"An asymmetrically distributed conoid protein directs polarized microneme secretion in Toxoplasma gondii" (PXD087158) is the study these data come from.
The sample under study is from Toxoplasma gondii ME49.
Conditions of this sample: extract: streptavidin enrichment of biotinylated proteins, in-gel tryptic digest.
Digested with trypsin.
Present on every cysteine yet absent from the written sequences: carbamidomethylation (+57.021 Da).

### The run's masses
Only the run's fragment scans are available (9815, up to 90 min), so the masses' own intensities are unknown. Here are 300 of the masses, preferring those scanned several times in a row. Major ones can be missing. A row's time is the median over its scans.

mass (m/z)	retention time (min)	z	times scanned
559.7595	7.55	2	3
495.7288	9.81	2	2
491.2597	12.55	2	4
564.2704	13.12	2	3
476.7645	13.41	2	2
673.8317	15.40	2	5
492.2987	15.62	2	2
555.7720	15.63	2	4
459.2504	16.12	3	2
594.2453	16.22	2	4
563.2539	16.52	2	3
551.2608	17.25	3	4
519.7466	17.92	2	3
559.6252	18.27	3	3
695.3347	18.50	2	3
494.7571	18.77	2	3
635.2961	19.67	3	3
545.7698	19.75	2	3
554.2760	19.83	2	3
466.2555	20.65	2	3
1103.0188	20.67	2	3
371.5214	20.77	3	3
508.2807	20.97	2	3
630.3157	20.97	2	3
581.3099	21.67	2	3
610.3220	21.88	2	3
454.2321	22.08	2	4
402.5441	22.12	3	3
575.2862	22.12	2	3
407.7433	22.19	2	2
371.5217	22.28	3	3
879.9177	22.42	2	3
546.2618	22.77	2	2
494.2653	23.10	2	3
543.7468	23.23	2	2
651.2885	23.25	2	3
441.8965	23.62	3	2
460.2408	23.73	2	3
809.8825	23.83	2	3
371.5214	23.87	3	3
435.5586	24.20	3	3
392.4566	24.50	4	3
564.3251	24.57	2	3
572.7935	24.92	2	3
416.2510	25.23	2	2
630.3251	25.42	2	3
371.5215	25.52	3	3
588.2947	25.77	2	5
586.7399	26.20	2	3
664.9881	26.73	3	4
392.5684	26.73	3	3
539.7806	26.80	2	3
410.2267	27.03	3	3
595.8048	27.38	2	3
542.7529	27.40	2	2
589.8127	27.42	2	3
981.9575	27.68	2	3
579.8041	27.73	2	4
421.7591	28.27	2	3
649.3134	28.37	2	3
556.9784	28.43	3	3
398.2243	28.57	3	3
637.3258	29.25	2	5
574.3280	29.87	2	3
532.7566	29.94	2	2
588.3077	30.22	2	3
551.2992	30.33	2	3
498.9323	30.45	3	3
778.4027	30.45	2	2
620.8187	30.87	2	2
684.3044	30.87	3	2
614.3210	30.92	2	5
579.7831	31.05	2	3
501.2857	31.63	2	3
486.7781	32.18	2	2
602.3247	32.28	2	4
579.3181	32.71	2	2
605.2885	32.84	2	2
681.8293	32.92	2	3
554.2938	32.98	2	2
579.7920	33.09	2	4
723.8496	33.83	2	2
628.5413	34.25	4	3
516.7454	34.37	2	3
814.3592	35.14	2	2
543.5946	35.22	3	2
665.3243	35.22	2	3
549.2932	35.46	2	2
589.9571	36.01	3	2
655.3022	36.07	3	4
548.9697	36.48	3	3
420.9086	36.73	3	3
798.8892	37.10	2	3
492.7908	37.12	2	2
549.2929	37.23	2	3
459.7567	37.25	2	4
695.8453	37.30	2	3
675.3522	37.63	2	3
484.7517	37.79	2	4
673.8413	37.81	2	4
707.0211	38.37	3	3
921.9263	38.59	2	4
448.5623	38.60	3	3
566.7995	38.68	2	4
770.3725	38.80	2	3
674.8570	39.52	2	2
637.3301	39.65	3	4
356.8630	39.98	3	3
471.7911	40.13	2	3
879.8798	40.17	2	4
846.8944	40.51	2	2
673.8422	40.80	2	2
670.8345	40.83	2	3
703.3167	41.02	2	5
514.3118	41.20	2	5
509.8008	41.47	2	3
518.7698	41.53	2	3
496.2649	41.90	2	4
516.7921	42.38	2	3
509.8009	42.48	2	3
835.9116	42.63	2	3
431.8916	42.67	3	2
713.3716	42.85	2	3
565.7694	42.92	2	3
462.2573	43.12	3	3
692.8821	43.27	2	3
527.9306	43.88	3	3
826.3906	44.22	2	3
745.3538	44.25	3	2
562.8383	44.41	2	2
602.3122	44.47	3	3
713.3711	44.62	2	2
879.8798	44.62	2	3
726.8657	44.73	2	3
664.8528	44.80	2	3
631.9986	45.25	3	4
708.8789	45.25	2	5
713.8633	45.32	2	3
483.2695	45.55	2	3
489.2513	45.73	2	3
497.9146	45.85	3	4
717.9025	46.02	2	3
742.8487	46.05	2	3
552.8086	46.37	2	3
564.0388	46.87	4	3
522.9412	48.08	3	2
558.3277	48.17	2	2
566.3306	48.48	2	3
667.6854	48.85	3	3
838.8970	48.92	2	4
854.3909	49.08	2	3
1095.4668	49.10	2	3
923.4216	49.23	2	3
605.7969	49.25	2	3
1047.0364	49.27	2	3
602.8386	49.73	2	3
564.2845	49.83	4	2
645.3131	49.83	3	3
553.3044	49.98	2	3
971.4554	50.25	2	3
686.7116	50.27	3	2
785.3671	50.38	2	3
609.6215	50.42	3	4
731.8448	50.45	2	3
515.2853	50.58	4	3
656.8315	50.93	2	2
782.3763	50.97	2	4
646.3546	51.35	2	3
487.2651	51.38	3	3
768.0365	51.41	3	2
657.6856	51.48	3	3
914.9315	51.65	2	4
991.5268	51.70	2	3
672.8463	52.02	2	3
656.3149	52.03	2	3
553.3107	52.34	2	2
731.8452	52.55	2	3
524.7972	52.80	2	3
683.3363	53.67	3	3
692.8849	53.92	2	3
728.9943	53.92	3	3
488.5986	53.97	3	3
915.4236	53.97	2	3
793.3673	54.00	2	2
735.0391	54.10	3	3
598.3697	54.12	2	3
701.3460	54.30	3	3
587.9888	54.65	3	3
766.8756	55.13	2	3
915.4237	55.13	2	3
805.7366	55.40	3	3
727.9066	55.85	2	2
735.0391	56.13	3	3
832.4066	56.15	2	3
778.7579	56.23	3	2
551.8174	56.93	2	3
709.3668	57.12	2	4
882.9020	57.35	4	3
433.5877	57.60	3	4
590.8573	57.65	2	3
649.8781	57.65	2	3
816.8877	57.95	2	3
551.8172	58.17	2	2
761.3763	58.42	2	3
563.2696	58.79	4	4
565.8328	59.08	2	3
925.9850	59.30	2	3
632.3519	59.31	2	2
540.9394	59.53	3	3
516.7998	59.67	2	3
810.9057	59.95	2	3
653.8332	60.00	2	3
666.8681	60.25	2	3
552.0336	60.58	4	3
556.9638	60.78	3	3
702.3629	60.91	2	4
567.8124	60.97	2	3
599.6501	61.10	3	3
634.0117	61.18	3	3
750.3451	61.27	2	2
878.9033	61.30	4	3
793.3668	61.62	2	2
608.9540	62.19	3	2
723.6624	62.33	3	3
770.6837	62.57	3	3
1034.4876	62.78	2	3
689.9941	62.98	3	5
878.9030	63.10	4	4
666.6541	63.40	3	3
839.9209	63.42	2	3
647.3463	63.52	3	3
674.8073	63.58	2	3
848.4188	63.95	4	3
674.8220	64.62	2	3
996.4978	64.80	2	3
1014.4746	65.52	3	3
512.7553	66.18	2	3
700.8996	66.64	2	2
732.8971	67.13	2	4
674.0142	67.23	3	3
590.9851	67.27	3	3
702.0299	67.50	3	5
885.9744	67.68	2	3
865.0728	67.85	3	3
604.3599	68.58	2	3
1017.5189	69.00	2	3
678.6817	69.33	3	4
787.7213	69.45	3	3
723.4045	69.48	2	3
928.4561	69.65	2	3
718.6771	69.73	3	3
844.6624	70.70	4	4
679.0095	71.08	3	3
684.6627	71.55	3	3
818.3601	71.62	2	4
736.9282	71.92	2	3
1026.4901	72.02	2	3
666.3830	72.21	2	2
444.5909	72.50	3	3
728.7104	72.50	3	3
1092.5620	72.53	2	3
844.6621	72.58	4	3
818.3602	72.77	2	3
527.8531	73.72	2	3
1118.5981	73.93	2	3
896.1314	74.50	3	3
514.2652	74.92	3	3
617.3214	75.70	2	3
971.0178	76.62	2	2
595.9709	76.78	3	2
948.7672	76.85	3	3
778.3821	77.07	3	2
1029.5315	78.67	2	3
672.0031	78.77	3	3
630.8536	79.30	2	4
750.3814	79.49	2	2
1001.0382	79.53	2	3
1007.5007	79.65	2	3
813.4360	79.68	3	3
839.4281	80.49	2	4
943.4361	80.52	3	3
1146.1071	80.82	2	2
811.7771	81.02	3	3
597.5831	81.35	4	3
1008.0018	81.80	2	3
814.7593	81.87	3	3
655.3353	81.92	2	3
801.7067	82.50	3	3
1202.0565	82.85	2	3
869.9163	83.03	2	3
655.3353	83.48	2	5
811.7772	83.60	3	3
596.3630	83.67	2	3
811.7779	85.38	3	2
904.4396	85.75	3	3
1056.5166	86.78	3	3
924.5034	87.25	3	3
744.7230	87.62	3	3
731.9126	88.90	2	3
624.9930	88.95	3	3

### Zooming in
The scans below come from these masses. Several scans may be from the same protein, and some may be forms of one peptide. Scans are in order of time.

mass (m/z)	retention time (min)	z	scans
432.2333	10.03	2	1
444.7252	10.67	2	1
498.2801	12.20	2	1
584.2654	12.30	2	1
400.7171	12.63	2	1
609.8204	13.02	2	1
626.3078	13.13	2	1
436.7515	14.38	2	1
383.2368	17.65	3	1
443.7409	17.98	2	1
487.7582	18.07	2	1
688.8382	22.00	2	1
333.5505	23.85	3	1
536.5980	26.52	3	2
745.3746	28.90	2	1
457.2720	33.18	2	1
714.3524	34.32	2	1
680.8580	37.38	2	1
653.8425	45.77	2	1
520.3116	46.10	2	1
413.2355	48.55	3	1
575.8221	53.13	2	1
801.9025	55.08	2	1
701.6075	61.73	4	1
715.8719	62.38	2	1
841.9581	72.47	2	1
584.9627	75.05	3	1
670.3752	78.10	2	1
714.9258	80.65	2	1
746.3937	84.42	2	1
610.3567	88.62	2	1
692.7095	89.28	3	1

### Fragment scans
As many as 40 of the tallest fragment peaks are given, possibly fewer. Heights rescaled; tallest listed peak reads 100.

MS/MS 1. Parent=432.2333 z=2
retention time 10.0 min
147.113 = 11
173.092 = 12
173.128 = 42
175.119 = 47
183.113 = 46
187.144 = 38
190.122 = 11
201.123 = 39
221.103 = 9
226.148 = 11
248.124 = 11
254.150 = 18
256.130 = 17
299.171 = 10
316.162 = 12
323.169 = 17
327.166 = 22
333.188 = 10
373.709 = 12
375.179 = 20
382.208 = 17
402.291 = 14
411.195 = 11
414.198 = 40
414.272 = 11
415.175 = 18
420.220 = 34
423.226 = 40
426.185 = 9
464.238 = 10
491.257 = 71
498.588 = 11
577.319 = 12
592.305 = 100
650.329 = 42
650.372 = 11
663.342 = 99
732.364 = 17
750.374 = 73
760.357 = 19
Ranked matches:
* LSATASSAR, probability 0.99
Labelled peaks: {"y6+": 592.305, "y7+": 663.342, "y8+": 750.374, "y5+": 491.257, "y1+": 175.119, "b2-H2O+": 183.113, "a2+": 173.128, "prec-H2O++": 423.226, "b2+": 201.123, "y4+": 420.220, "b3-H2O+": 254.150, "y8-H2O+": 732.364, "y7-H2O++": 323.169, "y3-NH3+": 316.162, "internal AT": 173.092, "y3+": 333.188}

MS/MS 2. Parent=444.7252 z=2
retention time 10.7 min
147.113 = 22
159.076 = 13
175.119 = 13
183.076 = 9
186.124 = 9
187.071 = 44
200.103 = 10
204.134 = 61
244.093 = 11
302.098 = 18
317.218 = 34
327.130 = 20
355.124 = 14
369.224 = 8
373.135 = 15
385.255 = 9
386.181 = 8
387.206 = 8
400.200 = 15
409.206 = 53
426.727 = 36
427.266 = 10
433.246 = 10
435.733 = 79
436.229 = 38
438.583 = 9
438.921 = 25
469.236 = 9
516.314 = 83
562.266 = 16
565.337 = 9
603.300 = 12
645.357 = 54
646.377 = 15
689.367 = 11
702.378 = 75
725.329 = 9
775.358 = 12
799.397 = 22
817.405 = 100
Ranked matches:
* AN[Deamidated]GEAQLGK, probability 0.99
Labelled peaks: {"y8+": 817.405, "y5+": 516.314, "y7+": 702.378, "y2+": 204.134, "y6+": 645.357, "y8++": 409.206, "b2+": 187.071, "y3+": 317.218, "y1+": 147.113, "y8-H2O+": 799.397, "internal N[Deamidated]GE": 302.098, "b4+": 373.135, "y8-H2O++": 400.200, "b4-H2O+": 355.124, "a2+": 159.076, "b3+": 244.093, "internal AQ": 200.103, "y4-H2O+": 427.266, "y2-H2O+": 186.124}

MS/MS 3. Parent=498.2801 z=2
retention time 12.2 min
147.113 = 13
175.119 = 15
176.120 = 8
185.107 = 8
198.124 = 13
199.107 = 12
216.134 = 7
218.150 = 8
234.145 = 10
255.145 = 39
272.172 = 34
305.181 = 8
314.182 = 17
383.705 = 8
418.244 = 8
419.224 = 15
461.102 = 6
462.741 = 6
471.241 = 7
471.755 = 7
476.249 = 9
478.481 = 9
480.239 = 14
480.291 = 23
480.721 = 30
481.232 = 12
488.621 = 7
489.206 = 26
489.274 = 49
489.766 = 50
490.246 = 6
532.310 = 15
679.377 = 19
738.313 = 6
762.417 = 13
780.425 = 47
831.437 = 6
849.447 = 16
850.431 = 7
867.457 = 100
Ranked matches:
* KSTFLNASK, probability 0.99
Labelled peaks: {"y8+": 867.457, "prec-NH3++": 489.766, "prec-H2O++": 489.274, "y7+": 780.425, "y6+": 679.377, "b8+": 849.447, "y5+": 532.310, "y4+": 419.224, "b2-H2O+": 198.124, "b7+": 762.417, "y1+": 147.113, "b2-NH3+": 199.107, "y2+": 234.145, "internal TFLN": 476.249, "y3+": 305.181, "y8-NH3+": 850.431, "b2+": 216.134, "b8-H2O+": 831.437}

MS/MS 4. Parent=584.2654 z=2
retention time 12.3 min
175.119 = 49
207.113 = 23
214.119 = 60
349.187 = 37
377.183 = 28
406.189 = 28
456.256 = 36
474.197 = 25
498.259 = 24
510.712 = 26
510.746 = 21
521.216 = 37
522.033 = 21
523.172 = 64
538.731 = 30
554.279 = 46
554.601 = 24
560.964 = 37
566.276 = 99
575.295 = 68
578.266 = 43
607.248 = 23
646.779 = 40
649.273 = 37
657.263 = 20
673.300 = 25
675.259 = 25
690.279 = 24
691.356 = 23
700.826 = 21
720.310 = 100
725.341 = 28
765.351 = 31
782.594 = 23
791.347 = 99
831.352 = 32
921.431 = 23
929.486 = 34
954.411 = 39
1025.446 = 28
Ranked matches:
* AAAYAAQDACR, probability 0.99
Labelled peaks: {"y6+": 720.310, "y7+": 791.347, "b3+": 214.119, "y1+": 175.119, "y8+": 954.411, "a4+": 349.187, "y4+": 521.216, "y5+": 649.273, "y9+": 1025.446, "b4+": 377.183, "y3+": 406.189}

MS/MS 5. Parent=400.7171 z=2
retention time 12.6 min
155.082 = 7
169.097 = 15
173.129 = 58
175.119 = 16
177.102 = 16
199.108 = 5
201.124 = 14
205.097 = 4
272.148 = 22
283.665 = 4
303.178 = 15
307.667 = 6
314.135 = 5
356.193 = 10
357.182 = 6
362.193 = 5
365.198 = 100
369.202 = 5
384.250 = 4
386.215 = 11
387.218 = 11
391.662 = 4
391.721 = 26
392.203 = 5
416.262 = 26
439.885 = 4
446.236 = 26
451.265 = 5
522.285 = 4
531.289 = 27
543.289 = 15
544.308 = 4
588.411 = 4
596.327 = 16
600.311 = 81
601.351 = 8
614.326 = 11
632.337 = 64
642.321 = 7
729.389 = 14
Ranked matches:
* APTDLGAR, probability 0.99
Labelled peaks: {"y7++": 365.198, "y6+": 632.337, "y5+": 531.289, "y4+": 416.262, "y1+": 175.119, "y3+": 303.178, "b2+": 169.097, "y7+": 729.389, "y6-H2O+": 614.326, "y7-H2O++": 356.193, "y6-H2O++": 307.667, "internal PT": 199.108, "internal PTD": 314.135, "prec-NH3++": 392.203}

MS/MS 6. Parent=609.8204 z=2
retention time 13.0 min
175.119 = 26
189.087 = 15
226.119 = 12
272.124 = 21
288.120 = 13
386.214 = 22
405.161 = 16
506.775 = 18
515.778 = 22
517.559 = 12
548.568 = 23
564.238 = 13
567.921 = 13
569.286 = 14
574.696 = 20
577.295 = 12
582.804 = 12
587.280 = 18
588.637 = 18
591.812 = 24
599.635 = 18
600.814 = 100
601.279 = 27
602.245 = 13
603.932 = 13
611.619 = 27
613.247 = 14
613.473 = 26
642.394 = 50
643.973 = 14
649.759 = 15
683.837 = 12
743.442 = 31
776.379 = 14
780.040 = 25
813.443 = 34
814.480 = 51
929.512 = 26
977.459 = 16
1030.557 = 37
Ranked matches:
* STTDATPELKR, probability 0.99
Labelled peaks: {"prec-H2O++": 600.814, "y7+": 814.480, "y5+": 642.394, "y9+": 1030.557, "y6+": 743.442, "y8+": 929.512, "y1+": 175.119, "y9++": 515.778, "b3-H2O+": 272.124, "y9-H2O++": 506.775, "b4+": 405.161, "b2+": 189.087, "internal TDA": 288.120}

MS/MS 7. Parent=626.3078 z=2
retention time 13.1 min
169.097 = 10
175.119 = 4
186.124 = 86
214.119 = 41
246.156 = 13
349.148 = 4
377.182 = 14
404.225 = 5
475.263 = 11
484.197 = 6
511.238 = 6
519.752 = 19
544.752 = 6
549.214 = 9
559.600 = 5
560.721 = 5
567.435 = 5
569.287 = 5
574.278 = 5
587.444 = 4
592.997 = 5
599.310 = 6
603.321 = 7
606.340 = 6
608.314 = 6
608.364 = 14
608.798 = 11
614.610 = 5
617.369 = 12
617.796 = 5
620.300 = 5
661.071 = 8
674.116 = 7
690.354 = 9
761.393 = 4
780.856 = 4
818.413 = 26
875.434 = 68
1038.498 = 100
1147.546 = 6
Ranked matches:
* NVYGGASQATQR, probability 0.99
Labelled peaks: {"y10+": 1038.498, "a2+": 186.124, "y9+": 875.434, "b2+": 214.119, "y8+": 818.413, "y10++": 519.752, "b3+": 377.182, "y4+": 475.263, "y6+": 690.354, "y5+": 603.321, "y10-NH3++": 511.238, "prec-NH3++": 617.796, "y3+": 404.225, "y11++": 569.287, "y1+": 175.119, "y7+": 761.393}

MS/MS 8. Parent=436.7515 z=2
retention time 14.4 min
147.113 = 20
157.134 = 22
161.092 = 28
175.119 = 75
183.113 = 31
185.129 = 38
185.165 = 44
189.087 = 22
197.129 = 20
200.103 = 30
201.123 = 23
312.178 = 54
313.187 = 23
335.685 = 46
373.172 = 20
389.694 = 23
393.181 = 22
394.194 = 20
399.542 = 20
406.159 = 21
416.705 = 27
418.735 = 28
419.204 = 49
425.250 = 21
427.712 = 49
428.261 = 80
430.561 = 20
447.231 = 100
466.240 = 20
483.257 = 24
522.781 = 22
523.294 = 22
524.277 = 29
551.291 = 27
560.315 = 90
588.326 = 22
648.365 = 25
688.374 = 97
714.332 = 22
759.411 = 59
Ranked matches:
* LAQLNASR, probability 0.99
Labelled peaks: {"y4+": 447.231, "y6+": 688.374, "y5+": 560.315, "y1+": 175.119, "y7+": 759.411, "y6-H2O++": 335.685, "b2+": 185.129, "b3+": 313.187, "a2+": 157.134}

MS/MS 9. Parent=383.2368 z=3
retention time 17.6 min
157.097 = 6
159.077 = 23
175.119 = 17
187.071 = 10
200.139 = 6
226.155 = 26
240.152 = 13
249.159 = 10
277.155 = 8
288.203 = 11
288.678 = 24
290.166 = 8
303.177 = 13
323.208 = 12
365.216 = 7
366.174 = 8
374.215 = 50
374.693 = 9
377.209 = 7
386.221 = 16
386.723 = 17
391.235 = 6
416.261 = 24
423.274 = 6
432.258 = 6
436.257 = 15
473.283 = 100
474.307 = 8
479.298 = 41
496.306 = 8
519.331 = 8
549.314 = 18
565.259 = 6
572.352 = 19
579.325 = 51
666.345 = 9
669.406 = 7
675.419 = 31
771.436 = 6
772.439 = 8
Ranked matches:
* GVKPPPVVAQR, probability 0.99
Labelled peaks: {"y4+": 473.283, "y3+": 374.215, "b5+": 479.298, "b7+": 675.419, "internal KP": 226.155, "b6++": 288.678, "y5+": 572.352, "y1+": 175.119, "b5++": 240.152, "y2+": 303.177, "internal KPP": 323.208, "y9++": 496.306, "y6+": 669.406, "b4-NH3+": 365.216, "b2+": 157.097, "internal PPPV": 391.235, "y8++": 432.258}

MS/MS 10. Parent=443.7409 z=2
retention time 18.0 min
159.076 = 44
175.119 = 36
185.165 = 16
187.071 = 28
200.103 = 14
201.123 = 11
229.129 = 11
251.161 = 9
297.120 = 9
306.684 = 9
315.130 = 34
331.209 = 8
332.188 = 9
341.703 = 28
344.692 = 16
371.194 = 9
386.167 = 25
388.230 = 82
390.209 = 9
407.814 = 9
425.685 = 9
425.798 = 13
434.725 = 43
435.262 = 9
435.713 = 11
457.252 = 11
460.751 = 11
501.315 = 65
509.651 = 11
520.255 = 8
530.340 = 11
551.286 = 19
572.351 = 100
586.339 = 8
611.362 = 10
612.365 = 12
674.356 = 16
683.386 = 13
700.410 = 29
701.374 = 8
Ranked matches:
* DAQALGGVR, probability 0.99
Labelled peaks: {"y6+": 572.351, "y4+": 388.230, "y5+": 501.315, "a2+": 159.076, "y1+": 175.119, "b3+": 315.130, "y7+": 700.410, "b2+": 187.071, "b4+": 386.167, "internal AQ": 200.103, "y7-NH3+": 683.386, "y5++": 251.161, "b3-H2O+": 297.120, "y3+": 331.209}

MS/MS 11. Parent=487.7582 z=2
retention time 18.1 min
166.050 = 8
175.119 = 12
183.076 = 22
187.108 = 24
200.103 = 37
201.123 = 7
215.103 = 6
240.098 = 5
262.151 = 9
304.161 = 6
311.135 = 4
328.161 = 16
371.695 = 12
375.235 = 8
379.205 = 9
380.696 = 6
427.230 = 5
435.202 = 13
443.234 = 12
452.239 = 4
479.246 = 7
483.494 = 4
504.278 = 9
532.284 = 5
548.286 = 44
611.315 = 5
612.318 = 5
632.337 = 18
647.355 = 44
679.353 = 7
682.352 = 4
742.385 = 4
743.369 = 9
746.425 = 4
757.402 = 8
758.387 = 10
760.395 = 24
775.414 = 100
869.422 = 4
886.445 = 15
Ranked matches:
* AQQVLMER, probability 0.99
Labelled peaks: {"y6+": 775.414, "y5+": 647.355, "y4+": 548.286, "b2+": 200.103, "b2-NH3+": 183.076, "b3+": 328.161, "y7-NH3+": 886.445, "y3+": 435.202, "y1+": 175.119, "y7-H2O++": 443.234, "y6-NH3+": 758.387, "y6-H2O++": 379.205, "y6-H2O+": 757.402, "prec-NH3++": 479.246, "y2+": 304.161, "b4+": 427.230, "b3-NH3+": 311.135, "y7++": 452.239}

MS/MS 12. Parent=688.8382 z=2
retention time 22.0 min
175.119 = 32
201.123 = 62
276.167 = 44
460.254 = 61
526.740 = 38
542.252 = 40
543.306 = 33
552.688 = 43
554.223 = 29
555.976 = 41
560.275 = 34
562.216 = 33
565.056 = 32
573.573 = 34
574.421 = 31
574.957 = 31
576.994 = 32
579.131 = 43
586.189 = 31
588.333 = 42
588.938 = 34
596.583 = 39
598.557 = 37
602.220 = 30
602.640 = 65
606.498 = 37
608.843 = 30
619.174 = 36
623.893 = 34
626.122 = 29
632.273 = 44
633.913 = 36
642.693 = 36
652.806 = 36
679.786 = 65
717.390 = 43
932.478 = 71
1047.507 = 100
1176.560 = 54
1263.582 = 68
Ranked matches:
* ISEDSQEQALTR, probability 0.99
Labelled peaks: {"y9+": 1047.507, "y8+": 932.478, "y11+": 1263.582, "b2+": 201.123, "y10+": 1176.560, "y2+": 276.167, "y6+": 717.390, "y1+": 175.119}

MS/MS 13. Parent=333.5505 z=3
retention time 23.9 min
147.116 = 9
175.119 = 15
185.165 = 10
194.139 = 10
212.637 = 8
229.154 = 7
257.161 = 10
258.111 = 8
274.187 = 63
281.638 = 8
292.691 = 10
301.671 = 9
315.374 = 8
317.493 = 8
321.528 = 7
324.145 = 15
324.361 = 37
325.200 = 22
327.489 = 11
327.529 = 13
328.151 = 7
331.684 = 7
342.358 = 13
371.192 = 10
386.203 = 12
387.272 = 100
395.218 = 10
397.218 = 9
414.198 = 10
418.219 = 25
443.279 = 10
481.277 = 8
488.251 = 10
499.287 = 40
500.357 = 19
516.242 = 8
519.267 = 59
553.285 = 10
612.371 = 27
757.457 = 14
Ranked matches:
* LKAGEIIVR, probability 0.99
Labelled peaks: {"y3+": 387.272, "y2+": 274.187, "b5+": 499.287, "b6+": 612.371, "y4+": 500.357, "y1+": 175.119, "y7+": 757.457, "internal KAGE": 386.203, "internal AGEI": 371.192, "y3++": 194.139, "y8++": 443.279, "y2-NH3+": 257.161, "b5-H2O+": 481.277}

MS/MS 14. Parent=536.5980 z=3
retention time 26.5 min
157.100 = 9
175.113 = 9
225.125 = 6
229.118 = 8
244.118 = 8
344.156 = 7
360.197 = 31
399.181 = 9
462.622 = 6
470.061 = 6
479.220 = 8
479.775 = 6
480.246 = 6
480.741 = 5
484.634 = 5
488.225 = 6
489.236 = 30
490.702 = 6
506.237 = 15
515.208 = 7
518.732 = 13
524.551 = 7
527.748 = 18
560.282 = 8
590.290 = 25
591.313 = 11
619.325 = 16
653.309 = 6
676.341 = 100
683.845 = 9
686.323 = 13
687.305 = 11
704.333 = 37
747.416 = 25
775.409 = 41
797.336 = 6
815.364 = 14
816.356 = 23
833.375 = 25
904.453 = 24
Ranked matches:
* RFDSIGVENTEANR, probability 0.99
Labelled peaks: {"b6+": 676.341, "b7+": 775.409, "y6+": 704.333, "y3+": 360.197, "y4+": 489.236, "a7+": 747.416, "y5+": 590.290, "y7+": 833.375, "b8+": 904.453, "y7-NH3+": 816.356, "b5+": 619.325, "b4+": 506.237, "y7-H2O+": 815.364, "y6-H2O+": 686.323, "y6-NH3+": 687.305, "b10++": 560.282, "internal VE": 229.118, "y6-NH3++": 344.156, "b4-H2O+": 488.225}

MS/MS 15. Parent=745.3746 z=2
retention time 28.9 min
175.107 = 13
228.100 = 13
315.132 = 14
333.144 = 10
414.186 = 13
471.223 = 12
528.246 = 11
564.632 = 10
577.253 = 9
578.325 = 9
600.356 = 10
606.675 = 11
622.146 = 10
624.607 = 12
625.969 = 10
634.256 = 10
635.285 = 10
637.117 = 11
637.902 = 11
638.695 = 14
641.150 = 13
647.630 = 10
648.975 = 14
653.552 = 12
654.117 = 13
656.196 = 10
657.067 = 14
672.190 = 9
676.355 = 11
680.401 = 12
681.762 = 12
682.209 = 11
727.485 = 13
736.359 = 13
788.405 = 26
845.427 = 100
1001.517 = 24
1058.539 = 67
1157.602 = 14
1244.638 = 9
Ranked matches:
* SSASVGGVGPGGPAAYR, probability 0.90
Labelled peaks: {"y9+": 845.427, "y12+": 1058.539, "y8+": 788.405, "y11+": 1001.517, "b4-H2O+": 315.132, "y13+": 1157.602, "b3-H2O+": 228.100, "b6-H2O+": 471.223, "b7-H2O+": 528.246, "b4+": 333.144, "y14+": 1244.638}

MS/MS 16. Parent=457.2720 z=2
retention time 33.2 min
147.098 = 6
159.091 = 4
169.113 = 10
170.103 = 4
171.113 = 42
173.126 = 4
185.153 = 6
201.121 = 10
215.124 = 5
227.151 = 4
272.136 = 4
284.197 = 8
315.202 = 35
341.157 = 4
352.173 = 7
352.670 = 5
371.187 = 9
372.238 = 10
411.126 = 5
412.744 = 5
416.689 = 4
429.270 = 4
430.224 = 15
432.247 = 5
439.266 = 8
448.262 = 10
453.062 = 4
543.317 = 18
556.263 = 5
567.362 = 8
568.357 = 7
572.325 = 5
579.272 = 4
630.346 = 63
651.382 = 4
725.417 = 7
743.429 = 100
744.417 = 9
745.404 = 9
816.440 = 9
Ranked matches:
* AVLSIDPAK, probability 0.99
Labelled peaks: {"y7+": 743.429, "y6+": 630.346, "b2+": 171.113, "y3+": 315.202, "y5+": 543.317, "prec-H2O++": 448.262, "y2-NH3+": 201.121, "b3+": 284.197, "y7-H2O+": 725.417, "y8-H2O++": 412.744}

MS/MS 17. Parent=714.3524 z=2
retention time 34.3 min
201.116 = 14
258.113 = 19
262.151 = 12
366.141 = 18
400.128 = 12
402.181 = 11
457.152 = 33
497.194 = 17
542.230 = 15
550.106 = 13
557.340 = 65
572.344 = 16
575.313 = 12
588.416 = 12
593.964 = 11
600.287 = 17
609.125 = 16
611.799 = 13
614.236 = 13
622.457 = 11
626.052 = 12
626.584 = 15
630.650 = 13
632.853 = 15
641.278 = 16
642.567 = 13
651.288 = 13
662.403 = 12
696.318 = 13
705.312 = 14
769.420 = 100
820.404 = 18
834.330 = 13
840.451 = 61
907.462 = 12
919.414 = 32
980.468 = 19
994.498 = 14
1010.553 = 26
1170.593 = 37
Ranked matches:
* EQCGLAPDPVVSR, probability 0.99
Labelled peaks: {"y7+": 769.420, "y5+": 557.340, "y8+": 840.451, "y11+": 1170.593, "b4-H2O+": 457.152, "y10+": 1010.553, "y2+": 262.151, "b3-H2O+": 400.128, "internal CGLA": 402.181}

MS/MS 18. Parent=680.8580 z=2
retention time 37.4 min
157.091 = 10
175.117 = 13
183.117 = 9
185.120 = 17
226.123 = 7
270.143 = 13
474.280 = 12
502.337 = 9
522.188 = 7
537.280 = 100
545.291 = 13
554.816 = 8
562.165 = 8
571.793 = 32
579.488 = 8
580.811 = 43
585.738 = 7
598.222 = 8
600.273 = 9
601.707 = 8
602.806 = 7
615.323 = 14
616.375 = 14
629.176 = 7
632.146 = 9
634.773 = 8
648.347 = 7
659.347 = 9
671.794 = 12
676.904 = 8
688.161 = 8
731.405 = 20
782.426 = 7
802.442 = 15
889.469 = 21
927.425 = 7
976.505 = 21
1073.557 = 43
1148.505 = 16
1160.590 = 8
Ranked matches:
* LSSPSSADAASVLR, probability 0.99
Labelled peaks: {"y11++": 537.280, "y11+": 1073.557, "y12-H2O++": 571.793, "y10+": 976.505, "y9+": 889.469, "y7+": 731.405, "y8+": 802.442, "y6+": 616.375, "y1+": 175.117, "b3-H2O+": 270.143, "y12+": 1160.590}

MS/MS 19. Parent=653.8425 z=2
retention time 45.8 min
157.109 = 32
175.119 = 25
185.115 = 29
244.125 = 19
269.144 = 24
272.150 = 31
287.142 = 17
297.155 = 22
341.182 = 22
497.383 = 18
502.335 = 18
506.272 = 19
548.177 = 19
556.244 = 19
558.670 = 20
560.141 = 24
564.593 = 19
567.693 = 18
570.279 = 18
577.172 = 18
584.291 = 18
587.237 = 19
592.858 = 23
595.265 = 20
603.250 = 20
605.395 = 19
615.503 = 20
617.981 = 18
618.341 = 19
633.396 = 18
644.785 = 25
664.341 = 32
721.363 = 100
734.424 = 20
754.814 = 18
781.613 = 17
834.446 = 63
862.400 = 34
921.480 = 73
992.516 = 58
Ranked matches:
* GVSAASLGSAFSPR, probability 0.99
Labelled peaks: {"y7+": 721.363, "y9+": 921.480, "y8+": 834.446, "y10+": 992.516, "y1-H2O+": 157.109, "y6+": 664.341, "y1+": 175.119, "b4-H2O+": 297.155, "y4+": 506.272}

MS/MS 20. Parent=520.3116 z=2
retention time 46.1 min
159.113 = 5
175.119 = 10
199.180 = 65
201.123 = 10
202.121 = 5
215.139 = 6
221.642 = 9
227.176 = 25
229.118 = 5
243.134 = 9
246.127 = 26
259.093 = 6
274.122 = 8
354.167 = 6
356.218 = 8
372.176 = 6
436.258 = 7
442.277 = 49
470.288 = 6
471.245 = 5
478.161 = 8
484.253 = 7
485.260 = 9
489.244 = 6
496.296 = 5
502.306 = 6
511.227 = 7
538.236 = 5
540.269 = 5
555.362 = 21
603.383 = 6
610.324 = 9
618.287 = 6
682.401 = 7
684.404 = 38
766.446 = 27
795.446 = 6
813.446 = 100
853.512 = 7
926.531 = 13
Ranked matches:
* LLEELPVAR, probability 0.99
Labelled peaks: {"y7+": 813.446, "a2+": 199.180, "y4+": 442.277, "y6+": 684.404, "b2+": 227.176, "y5+": 555.362, "y8+": 926.531, "y1+": 175.119, "b4+": 485.260, "y4++": 221.642, "internal LE": 243.134, "b3+": 356.218, "internal EE": 259.093, "internal LEE": 372.176, "internal LEE-H2O": 354.167, "internal LE-CO": 215.139}

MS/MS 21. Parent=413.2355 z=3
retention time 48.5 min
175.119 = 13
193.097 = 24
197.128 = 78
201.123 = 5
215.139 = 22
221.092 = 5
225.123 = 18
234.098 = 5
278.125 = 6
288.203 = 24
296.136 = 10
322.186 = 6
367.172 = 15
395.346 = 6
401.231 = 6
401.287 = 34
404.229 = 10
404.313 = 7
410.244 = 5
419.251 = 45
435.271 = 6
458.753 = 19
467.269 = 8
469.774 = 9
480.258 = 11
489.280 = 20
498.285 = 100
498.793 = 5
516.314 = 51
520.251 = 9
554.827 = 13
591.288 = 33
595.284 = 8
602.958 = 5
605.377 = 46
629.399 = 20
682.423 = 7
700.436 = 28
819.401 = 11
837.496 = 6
Ranked matches:
* ELGTHALDLLR, probability 0.99
Labelled peaks: {"y9++": 498.285, "y4+": 516.314, "y7++": 419.251, "y3+": 401.287, "b6-H2O+": 591.288, "y6+": 700.436, "y2+": 288.203, "a2+": 215.139, "y5+": 629.399, "y9-H2O++": 489.280, "b2-H2O+": 225.123, "internal GTHA": 367.172, "y10++": 554.827, "y1+": 175.119, "b8-H2O+": 819.401, "internal GTH": 296.136, "b5-H2O+": 520.251, "y8++": 469.774, "y6-H2O+": 682.423, "y7+": 837.496, "internal HAL": 322.186, "internal GTH-H2O": 278.125, "y7-H2O++": 410.244}

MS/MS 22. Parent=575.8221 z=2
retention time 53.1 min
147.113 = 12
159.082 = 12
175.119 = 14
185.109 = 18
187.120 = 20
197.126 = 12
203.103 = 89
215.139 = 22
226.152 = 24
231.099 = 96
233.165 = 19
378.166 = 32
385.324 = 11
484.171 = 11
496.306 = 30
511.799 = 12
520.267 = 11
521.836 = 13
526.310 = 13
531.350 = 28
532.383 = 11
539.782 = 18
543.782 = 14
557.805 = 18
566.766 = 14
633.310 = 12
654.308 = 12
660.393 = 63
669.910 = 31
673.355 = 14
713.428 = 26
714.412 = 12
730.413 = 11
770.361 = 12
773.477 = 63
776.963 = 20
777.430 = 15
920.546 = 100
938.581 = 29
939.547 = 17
Ranked matches:
* TEFIEGIITK, probability 0.99
Labelled peaks: {"y8+": 920.546, "b2+": 231.099, "a2+": 203.103, "y7+": 773.477, "y6+": 660.393, "b3+": 378.166, "y5+": 531.350, "internal IT": 215.139, "y1+": 147.113}

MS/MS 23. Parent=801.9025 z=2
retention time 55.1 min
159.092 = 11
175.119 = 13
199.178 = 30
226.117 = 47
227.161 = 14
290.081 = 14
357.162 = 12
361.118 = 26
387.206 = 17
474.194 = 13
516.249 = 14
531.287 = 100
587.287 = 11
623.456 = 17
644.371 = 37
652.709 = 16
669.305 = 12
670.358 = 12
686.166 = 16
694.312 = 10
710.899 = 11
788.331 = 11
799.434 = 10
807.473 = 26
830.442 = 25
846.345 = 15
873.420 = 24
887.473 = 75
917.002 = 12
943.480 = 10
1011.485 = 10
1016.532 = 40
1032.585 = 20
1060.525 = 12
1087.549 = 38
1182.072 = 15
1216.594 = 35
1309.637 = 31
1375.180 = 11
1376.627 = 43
Ranked matches:
* IICEAEGWLPGTTR, probability 0.99
Labelled peaks: {"y5+": 531.287, "y8+": 887.473, "y12+": 1376.627, "y10+": 1087.549, "y6+": 644.371, "y11+": 1216.594, "b12-H2O+": 1309.637, "a2+": 199.178, "internal CEA": 361.118, "b3+": 387.206, "b4+": 516.249, "internal CE": 290.081, "y1+": 175.119, "imm. W": 159.092, "b5+": 587.287}

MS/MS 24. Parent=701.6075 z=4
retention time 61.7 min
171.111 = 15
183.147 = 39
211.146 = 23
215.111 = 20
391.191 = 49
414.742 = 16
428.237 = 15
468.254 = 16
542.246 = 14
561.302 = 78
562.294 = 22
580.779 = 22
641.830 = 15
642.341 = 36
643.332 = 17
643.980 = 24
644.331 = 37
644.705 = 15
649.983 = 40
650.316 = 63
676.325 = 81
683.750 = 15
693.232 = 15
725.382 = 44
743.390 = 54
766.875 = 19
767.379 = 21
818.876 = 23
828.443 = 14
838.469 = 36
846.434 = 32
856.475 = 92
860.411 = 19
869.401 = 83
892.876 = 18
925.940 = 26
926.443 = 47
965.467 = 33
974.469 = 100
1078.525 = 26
Ranked matches:
* VDKGLETLPLTDDEKATMGLDGLSER, probability 0.90
Labelled peaks: {"y18++": 974.469, "b8+": 856.475, "y16++": 869.401, "y6+": 676.325, "y5+": 561.302, "y18+++ M+1": 650.316, "b7+": 743.390, "y3+": 391.191, "y17++ M+1": 926.443, "b7-H2O+": 725.382, "y18+++": 649.983, "internal LP-CO": 183.147, "b6+": 642.341, "b8-H2O+": 838.469, "y18-H2O++": 965.467, "y8+": 846.434, "y17++": 925.940, "y10+": 1078.525, "y15++": 818.876, "internal LP": 211.146, "b22+++": 767.379, "internal GL": 171.111, "internal PLTDD": 542.246}

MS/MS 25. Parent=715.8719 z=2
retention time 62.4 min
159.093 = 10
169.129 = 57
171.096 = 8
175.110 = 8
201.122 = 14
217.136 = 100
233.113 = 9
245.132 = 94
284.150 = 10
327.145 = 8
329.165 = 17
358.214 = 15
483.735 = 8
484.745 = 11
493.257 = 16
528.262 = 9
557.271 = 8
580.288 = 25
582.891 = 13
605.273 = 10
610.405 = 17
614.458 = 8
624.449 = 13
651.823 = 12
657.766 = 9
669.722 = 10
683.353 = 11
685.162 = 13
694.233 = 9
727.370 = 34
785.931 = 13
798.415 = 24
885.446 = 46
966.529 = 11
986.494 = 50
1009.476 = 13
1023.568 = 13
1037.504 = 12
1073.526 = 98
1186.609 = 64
Ranked matches:
* LMLSTSAFSFQAK, probability 0.99
Labelled peaks: {"a2+": 217.136, "y10+": 1073.526, "b2+": 245.132, "y11+": 1186.609, "y9+": 986.494, "y8+": 885.446, "y6+": 727.370, "y7+": 798.415, "b3+": 358.214, "y2-NH3+": 201.122, "y9-H2O++": 484.745, "y10-H2O++": 528.262}

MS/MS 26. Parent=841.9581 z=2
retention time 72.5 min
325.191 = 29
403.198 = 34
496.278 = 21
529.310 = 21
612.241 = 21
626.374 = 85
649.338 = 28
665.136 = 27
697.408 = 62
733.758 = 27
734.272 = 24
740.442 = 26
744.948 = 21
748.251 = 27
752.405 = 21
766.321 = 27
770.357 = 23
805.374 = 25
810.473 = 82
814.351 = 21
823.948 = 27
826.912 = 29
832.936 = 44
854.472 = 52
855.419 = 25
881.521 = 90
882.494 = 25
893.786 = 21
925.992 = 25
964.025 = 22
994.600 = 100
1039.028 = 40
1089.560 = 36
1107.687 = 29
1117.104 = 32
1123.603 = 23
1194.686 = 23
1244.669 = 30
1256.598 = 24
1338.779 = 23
Ranked matches:
* DTGAGSSLLALAPLGPSR, probability 0.90
Labelled peaks: {"y10+": 994.600, "y9+": 881.521, "y6+": 626.374, "y8+": 810.473, "y7+": 697.408, "prec-H2O++": 832.936, "y11+": 1107.687, "b10-H2O+": 855.419, "y14+": 1338.779, "y5+": 529.310}

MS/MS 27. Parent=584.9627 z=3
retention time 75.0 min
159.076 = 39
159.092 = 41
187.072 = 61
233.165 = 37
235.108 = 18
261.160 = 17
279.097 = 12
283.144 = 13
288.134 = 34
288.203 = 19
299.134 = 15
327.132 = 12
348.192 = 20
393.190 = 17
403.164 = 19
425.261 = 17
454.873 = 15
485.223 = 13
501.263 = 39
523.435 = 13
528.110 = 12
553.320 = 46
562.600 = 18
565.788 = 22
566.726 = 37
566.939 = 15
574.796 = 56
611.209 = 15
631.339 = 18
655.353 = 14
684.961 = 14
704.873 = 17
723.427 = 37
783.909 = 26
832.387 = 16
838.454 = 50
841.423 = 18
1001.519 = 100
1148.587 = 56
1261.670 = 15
Ranked matches:
* ADASFLFYDAVQHLR, probability 0.99
Labelled peaks: {"y8+": 1001.519, "b2+": 187.072, "y9++": 574.796, "y9+": 1148.587, "y7+": 838.454, "y4+": 553.320, "a2+": 159.076, "y8++": 501.263, "internal FL-CO": 233.165, "y6+": 723.427, "y13++": 783.909, "y9-H2O++": 565.788, "internal SFL": 348.192, "y2+": 288.203, "internal SF": 235.108, "y14++": 841.423, "y10++": 631.339, "y11++": 704.873, "internal FL": 261.160, "y3+": 425.261, "y10+": 1261.670, "b4-H2O+": 327.132, "internal YD": 279.097}

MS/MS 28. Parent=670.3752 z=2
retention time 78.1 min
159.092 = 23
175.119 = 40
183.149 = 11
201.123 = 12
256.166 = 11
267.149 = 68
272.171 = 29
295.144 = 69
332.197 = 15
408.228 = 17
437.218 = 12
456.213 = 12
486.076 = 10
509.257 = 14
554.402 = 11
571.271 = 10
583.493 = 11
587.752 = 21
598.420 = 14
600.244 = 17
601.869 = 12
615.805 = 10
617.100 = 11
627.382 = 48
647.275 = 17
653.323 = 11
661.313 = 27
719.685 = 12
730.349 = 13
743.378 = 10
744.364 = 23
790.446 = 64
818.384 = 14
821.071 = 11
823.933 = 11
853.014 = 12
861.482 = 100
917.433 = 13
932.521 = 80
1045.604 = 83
Ranked matches:
* FFLAAYPLLER, probability 0.99
Labelled peaks: {"y7+": 861.482, "y9+": 1045.604, "y8+": 932.521, "b2+": 295.144, "a2+": 267.149, "y6+": 790.446, "y5+": 627.382, "y1+": 175.119, "b3+": 408.228, "internal FLA": 332.197, "internal LAA": 256.166}

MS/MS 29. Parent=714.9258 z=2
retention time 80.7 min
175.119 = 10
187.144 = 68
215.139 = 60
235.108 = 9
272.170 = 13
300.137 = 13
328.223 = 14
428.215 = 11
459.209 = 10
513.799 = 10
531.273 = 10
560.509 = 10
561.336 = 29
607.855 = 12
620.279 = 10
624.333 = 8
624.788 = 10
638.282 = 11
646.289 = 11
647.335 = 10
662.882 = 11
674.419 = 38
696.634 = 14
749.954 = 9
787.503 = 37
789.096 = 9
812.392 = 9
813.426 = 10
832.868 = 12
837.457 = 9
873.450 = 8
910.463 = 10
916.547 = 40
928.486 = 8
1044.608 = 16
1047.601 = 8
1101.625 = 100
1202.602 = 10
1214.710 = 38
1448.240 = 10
Ranked matches:
* TLLGQELLSSVIR, probability 0.99
Labelled peaks: {"y10+": 1101.625, "a2+": 187.144, "b2+": 215.139, "y8+": 916.547, "y6+": 674.419, "y11+": 1214.710, "y7+": 787.503, "y5+": 561.336, "y9+": 1044.608, "b3+": 328.223, "y11++": 607.855, "internal LGQE": 428.215, "y1+": 175.119, "y9-H2O++": 513.799, "b6-H2O+": 624.333}

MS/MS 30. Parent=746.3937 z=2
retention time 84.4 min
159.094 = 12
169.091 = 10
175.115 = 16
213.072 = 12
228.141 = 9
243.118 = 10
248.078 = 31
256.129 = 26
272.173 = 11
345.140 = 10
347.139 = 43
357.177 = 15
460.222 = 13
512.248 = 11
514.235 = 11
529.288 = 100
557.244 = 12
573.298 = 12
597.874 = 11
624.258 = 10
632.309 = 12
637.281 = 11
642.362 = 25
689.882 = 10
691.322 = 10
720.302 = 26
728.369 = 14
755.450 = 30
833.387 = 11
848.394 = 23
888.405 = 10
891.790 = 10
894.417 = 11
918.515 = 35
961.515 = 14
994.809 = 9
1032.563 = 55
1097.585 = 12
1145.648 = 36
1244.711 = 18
Ranked matches:
* SCVLNYLIPWAR, probability 0.99
Labelled peaks: {"y4+": 529.288, "y8+": 1032.563, "b3+": 347.139, "y9+": 1145.648, "y7+": 918.515, "y6+": 755.450, "b6-NH3+": 720.302, "y5+": 642.362, "y10+": 1244.711, "b4+": 460.222, "b5-NH3+": 557.244, "imm. W": 159.094, "b7-NH3+": 833.387}

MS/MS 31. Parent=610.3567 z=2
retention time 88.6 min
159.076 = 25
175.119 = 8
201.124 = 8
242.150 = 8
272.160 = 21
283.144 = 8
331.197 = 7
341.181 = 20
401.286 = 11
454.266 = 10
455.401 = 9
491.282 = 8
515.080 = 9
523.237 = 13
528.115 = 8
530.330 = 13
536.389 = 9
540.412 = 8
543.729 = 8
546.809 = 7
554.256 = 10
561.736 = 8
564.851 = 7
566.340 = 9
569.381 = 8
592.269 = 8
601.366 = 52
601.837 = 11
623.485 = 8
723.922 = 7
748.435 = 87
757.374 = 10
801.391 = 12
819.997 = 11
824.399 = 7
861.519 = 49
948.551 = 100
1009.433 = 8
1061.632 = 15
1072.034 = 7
Ranked matches:
* SALSLFAELIR, probability 0.99
Labelled peaks: {"y8+": 948.551, "y6+": 748.435, "y5+": 601.366, "y7+": 861.519, "b2+": 159.076, "b3+": 272.160, "b4-H2O+": 341.181, "y9+": 1061.632, "y4+": 530.330, "y3+": 401.286, "prec-NH3++": 601.837, "b5-H2O+": 454.266, "y1+": 175.119, "internal LS": 201.124}

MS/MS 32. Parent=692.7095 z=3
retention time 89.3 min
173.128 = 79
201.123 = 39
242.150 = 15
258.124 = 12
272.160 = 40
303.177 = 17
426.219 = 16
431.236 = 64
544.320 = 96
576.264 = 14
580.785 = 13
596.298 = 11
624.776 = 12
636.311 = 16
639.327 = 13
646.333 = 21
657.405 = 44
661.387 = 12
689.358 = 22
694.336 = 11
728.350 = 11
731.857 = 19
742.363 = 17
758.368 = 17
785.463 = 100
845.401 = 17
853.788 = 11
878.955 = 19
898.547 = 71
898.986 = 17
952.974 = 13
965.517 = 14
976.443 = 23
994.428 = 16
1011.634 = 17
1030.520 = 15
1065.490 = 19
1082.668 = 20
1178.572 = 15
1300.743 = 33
Ranked matches:
* SLASSSSGVSMALLQLLQQR, probability 0.99
Labelled peaks: {"y6+": 785.463, "y4+": 544.320, "a2+": 173.128, "y7+": 898.547, "y3+": 431.236, "y5+": 657.405, "b3+": 272.160, "b2+": 201.123, "y11+": 1300.743, "b11-H2O+": 976.443, "y9+": 1082.668, "b12+": 1065.490, "y2+": 303.177, "b9-H2O+": 758.368, "y8+": 1011.634, "b10-H2O+": 845.401, "b13+": 1178.572, "internal LQ": 242.150}

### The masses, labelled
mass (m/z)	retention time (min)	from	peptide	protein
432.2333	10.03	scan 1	LSATASSAR	Uncharacterized protein (S8EZD2)
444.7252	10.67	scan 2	AN[Deamidated]GEAQLGK	ald-1
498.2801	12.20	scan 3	KSTFLNASK	Rab11b (A0A125YTY7)
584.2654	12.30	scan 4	AAAYAAQDACR	Uncharacterized protein (S8F6K4)
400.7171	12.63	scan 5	APTDLGAR	Uncharacterized protein (S8EZD2)
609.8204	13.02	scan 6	STTDATPELKR	Uncharacterized protein (S8F6K4)
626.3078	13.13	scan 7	NVYGGASQATQR	Uncharacterized protein (S8EZD2)
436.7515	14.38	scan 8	LAQLNASR	Uncharacterized protein (S8F6K4)
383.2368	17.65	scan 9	GVKPPPVVAQR	Uncharacterized protein (S8EZD2)
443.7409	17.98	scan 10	DAQALGGVR	Rab11b (A0A125YTY7)
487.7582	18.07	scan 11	AQQVLMER	ald-1
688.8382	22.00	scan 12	ISEDSQEQALTR	Uncharacterized protein (S8F6K4)
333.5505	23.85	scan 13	LKAGEIIVR	ATP synthase, putative (A0A125YRE3)
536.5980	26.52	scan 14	RFDSIGVENTEANR	ald-1
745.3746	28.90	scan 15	SSASVGGVGPGGPAAYR	Uncharacterized protein (S8F6K4)
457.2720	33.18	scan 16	AVLSIDPAK	ald-1
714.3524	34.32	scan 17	EQCGLAPDPVVSR	Uncharacterized protein (S8F6K4)
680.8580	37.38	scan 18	LSSPSSADAASVLR	Uncharacterized protein (S8F6K4)
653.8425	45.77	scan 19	GVSAASLGSAFSPR	Uncharacterized protein (S8EZD2)
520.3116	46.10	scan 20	LLEELPVAR	Small ribosomal subunit protein mS29 (S8GCU6)
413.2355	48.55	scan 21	ELGTHALDLLR	Uncharacterized protein (S8EZD2)
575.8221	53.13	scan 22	TEFIEGIITK	GRA12
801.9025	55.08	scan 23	IICEAEGWLPGTTR	Uncharacterized protein (S8EZD2)
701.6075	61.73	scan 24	VDKGLETLPLTDDEKATMGLDGLSER	ald-1
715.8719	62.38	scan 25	LMLSTSAFSFQAK	GRA12
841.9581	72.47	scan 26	DTGAGSSLLALAPLGPSR	Uncharacterized protein (S8EZD2)
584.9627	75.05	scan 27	ADASFLFYDAVQHLR	Uncharacterized protein (S8F6K4)
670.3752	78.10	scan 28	FFLAAYPLLER	Uncharacterized protein (A0A125YIQ5)
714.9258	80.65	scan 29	TLLGQELLSSVIR	ATP synthase, putative (A0A125YRE3)
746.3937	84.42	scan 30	SCVLNYLIPWAR	Small ribosomal subunit protein mS29 (S8GCU6)
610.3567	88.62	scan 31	SALSLFAELIR	Uncharacterized protein (A0A125YIQ5)
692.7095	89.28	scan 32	SLASSSSGVSMALLQLLQQR	Uncharacterized protein (S8F6K4)

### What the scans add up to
- Scans 1, 5, 7, 9, 19, 21, 23 and 26: 8 peptides of Uncharacterized protein (TGME49_264890, S8EZD2). These scans cover residues 110-118, 296-307, 623-636, 739-752, 840-847, 863-873, 1131-1148 and 1269-1279 of its 1937 residues.
- Scans 2, 11, 14, 16 and 24: 5 peptides of Fructose-bisphosphate aldolase 1 (ald-1, Q8I8I2). These scans cover residues 43-56, 108-133, 149-157, 324-331 and 334-342 of its 363 residues.
- Scans 3 and 10: 2 peptides of Rab11b (TGME49_320480, A0A125YTY7). These scans cover residues 97-105 and 199-207 of its 226 residues.
- Scans 4, 6, 8, 12, 15, 17, 18, 27 and 32: 9 peptides of Uncharacterized protein (TGME49_255300, S8F6K4). These scans cover residues 51-70, 494-507, 536-552, 963-990, 1177-1188, 1192-1202, 2004-2011 and 2436-2446 of its 2496 residues.
- Scans 13 and 29: 2 peptides of ATP synthase, putative (TGME49_226000, A0A125YRE3). These scans cover residues 87-95 and 168-180 of its 183 residues.
- Scans 20 and 30: 2 peptides of Small ribosomal subunit protein mS29 (TGME49_310118, S8GCU6). These scans cover residues 211-222 and 272-280 of its 545 residues.
- Scans 22 and 25: 2 peptides of Dense granule protein GRA12 (GRA12, S8GHD8). These scans cover residues 266-278 and 348-357 of its 436 residues.
- Scans 28 and 31: 2 peptides of Uncharacterized protein (TGME49_276890, A0A125YIQ5). These scans cover residues 1023-1033 and 1063-1073 of its 1174 residues.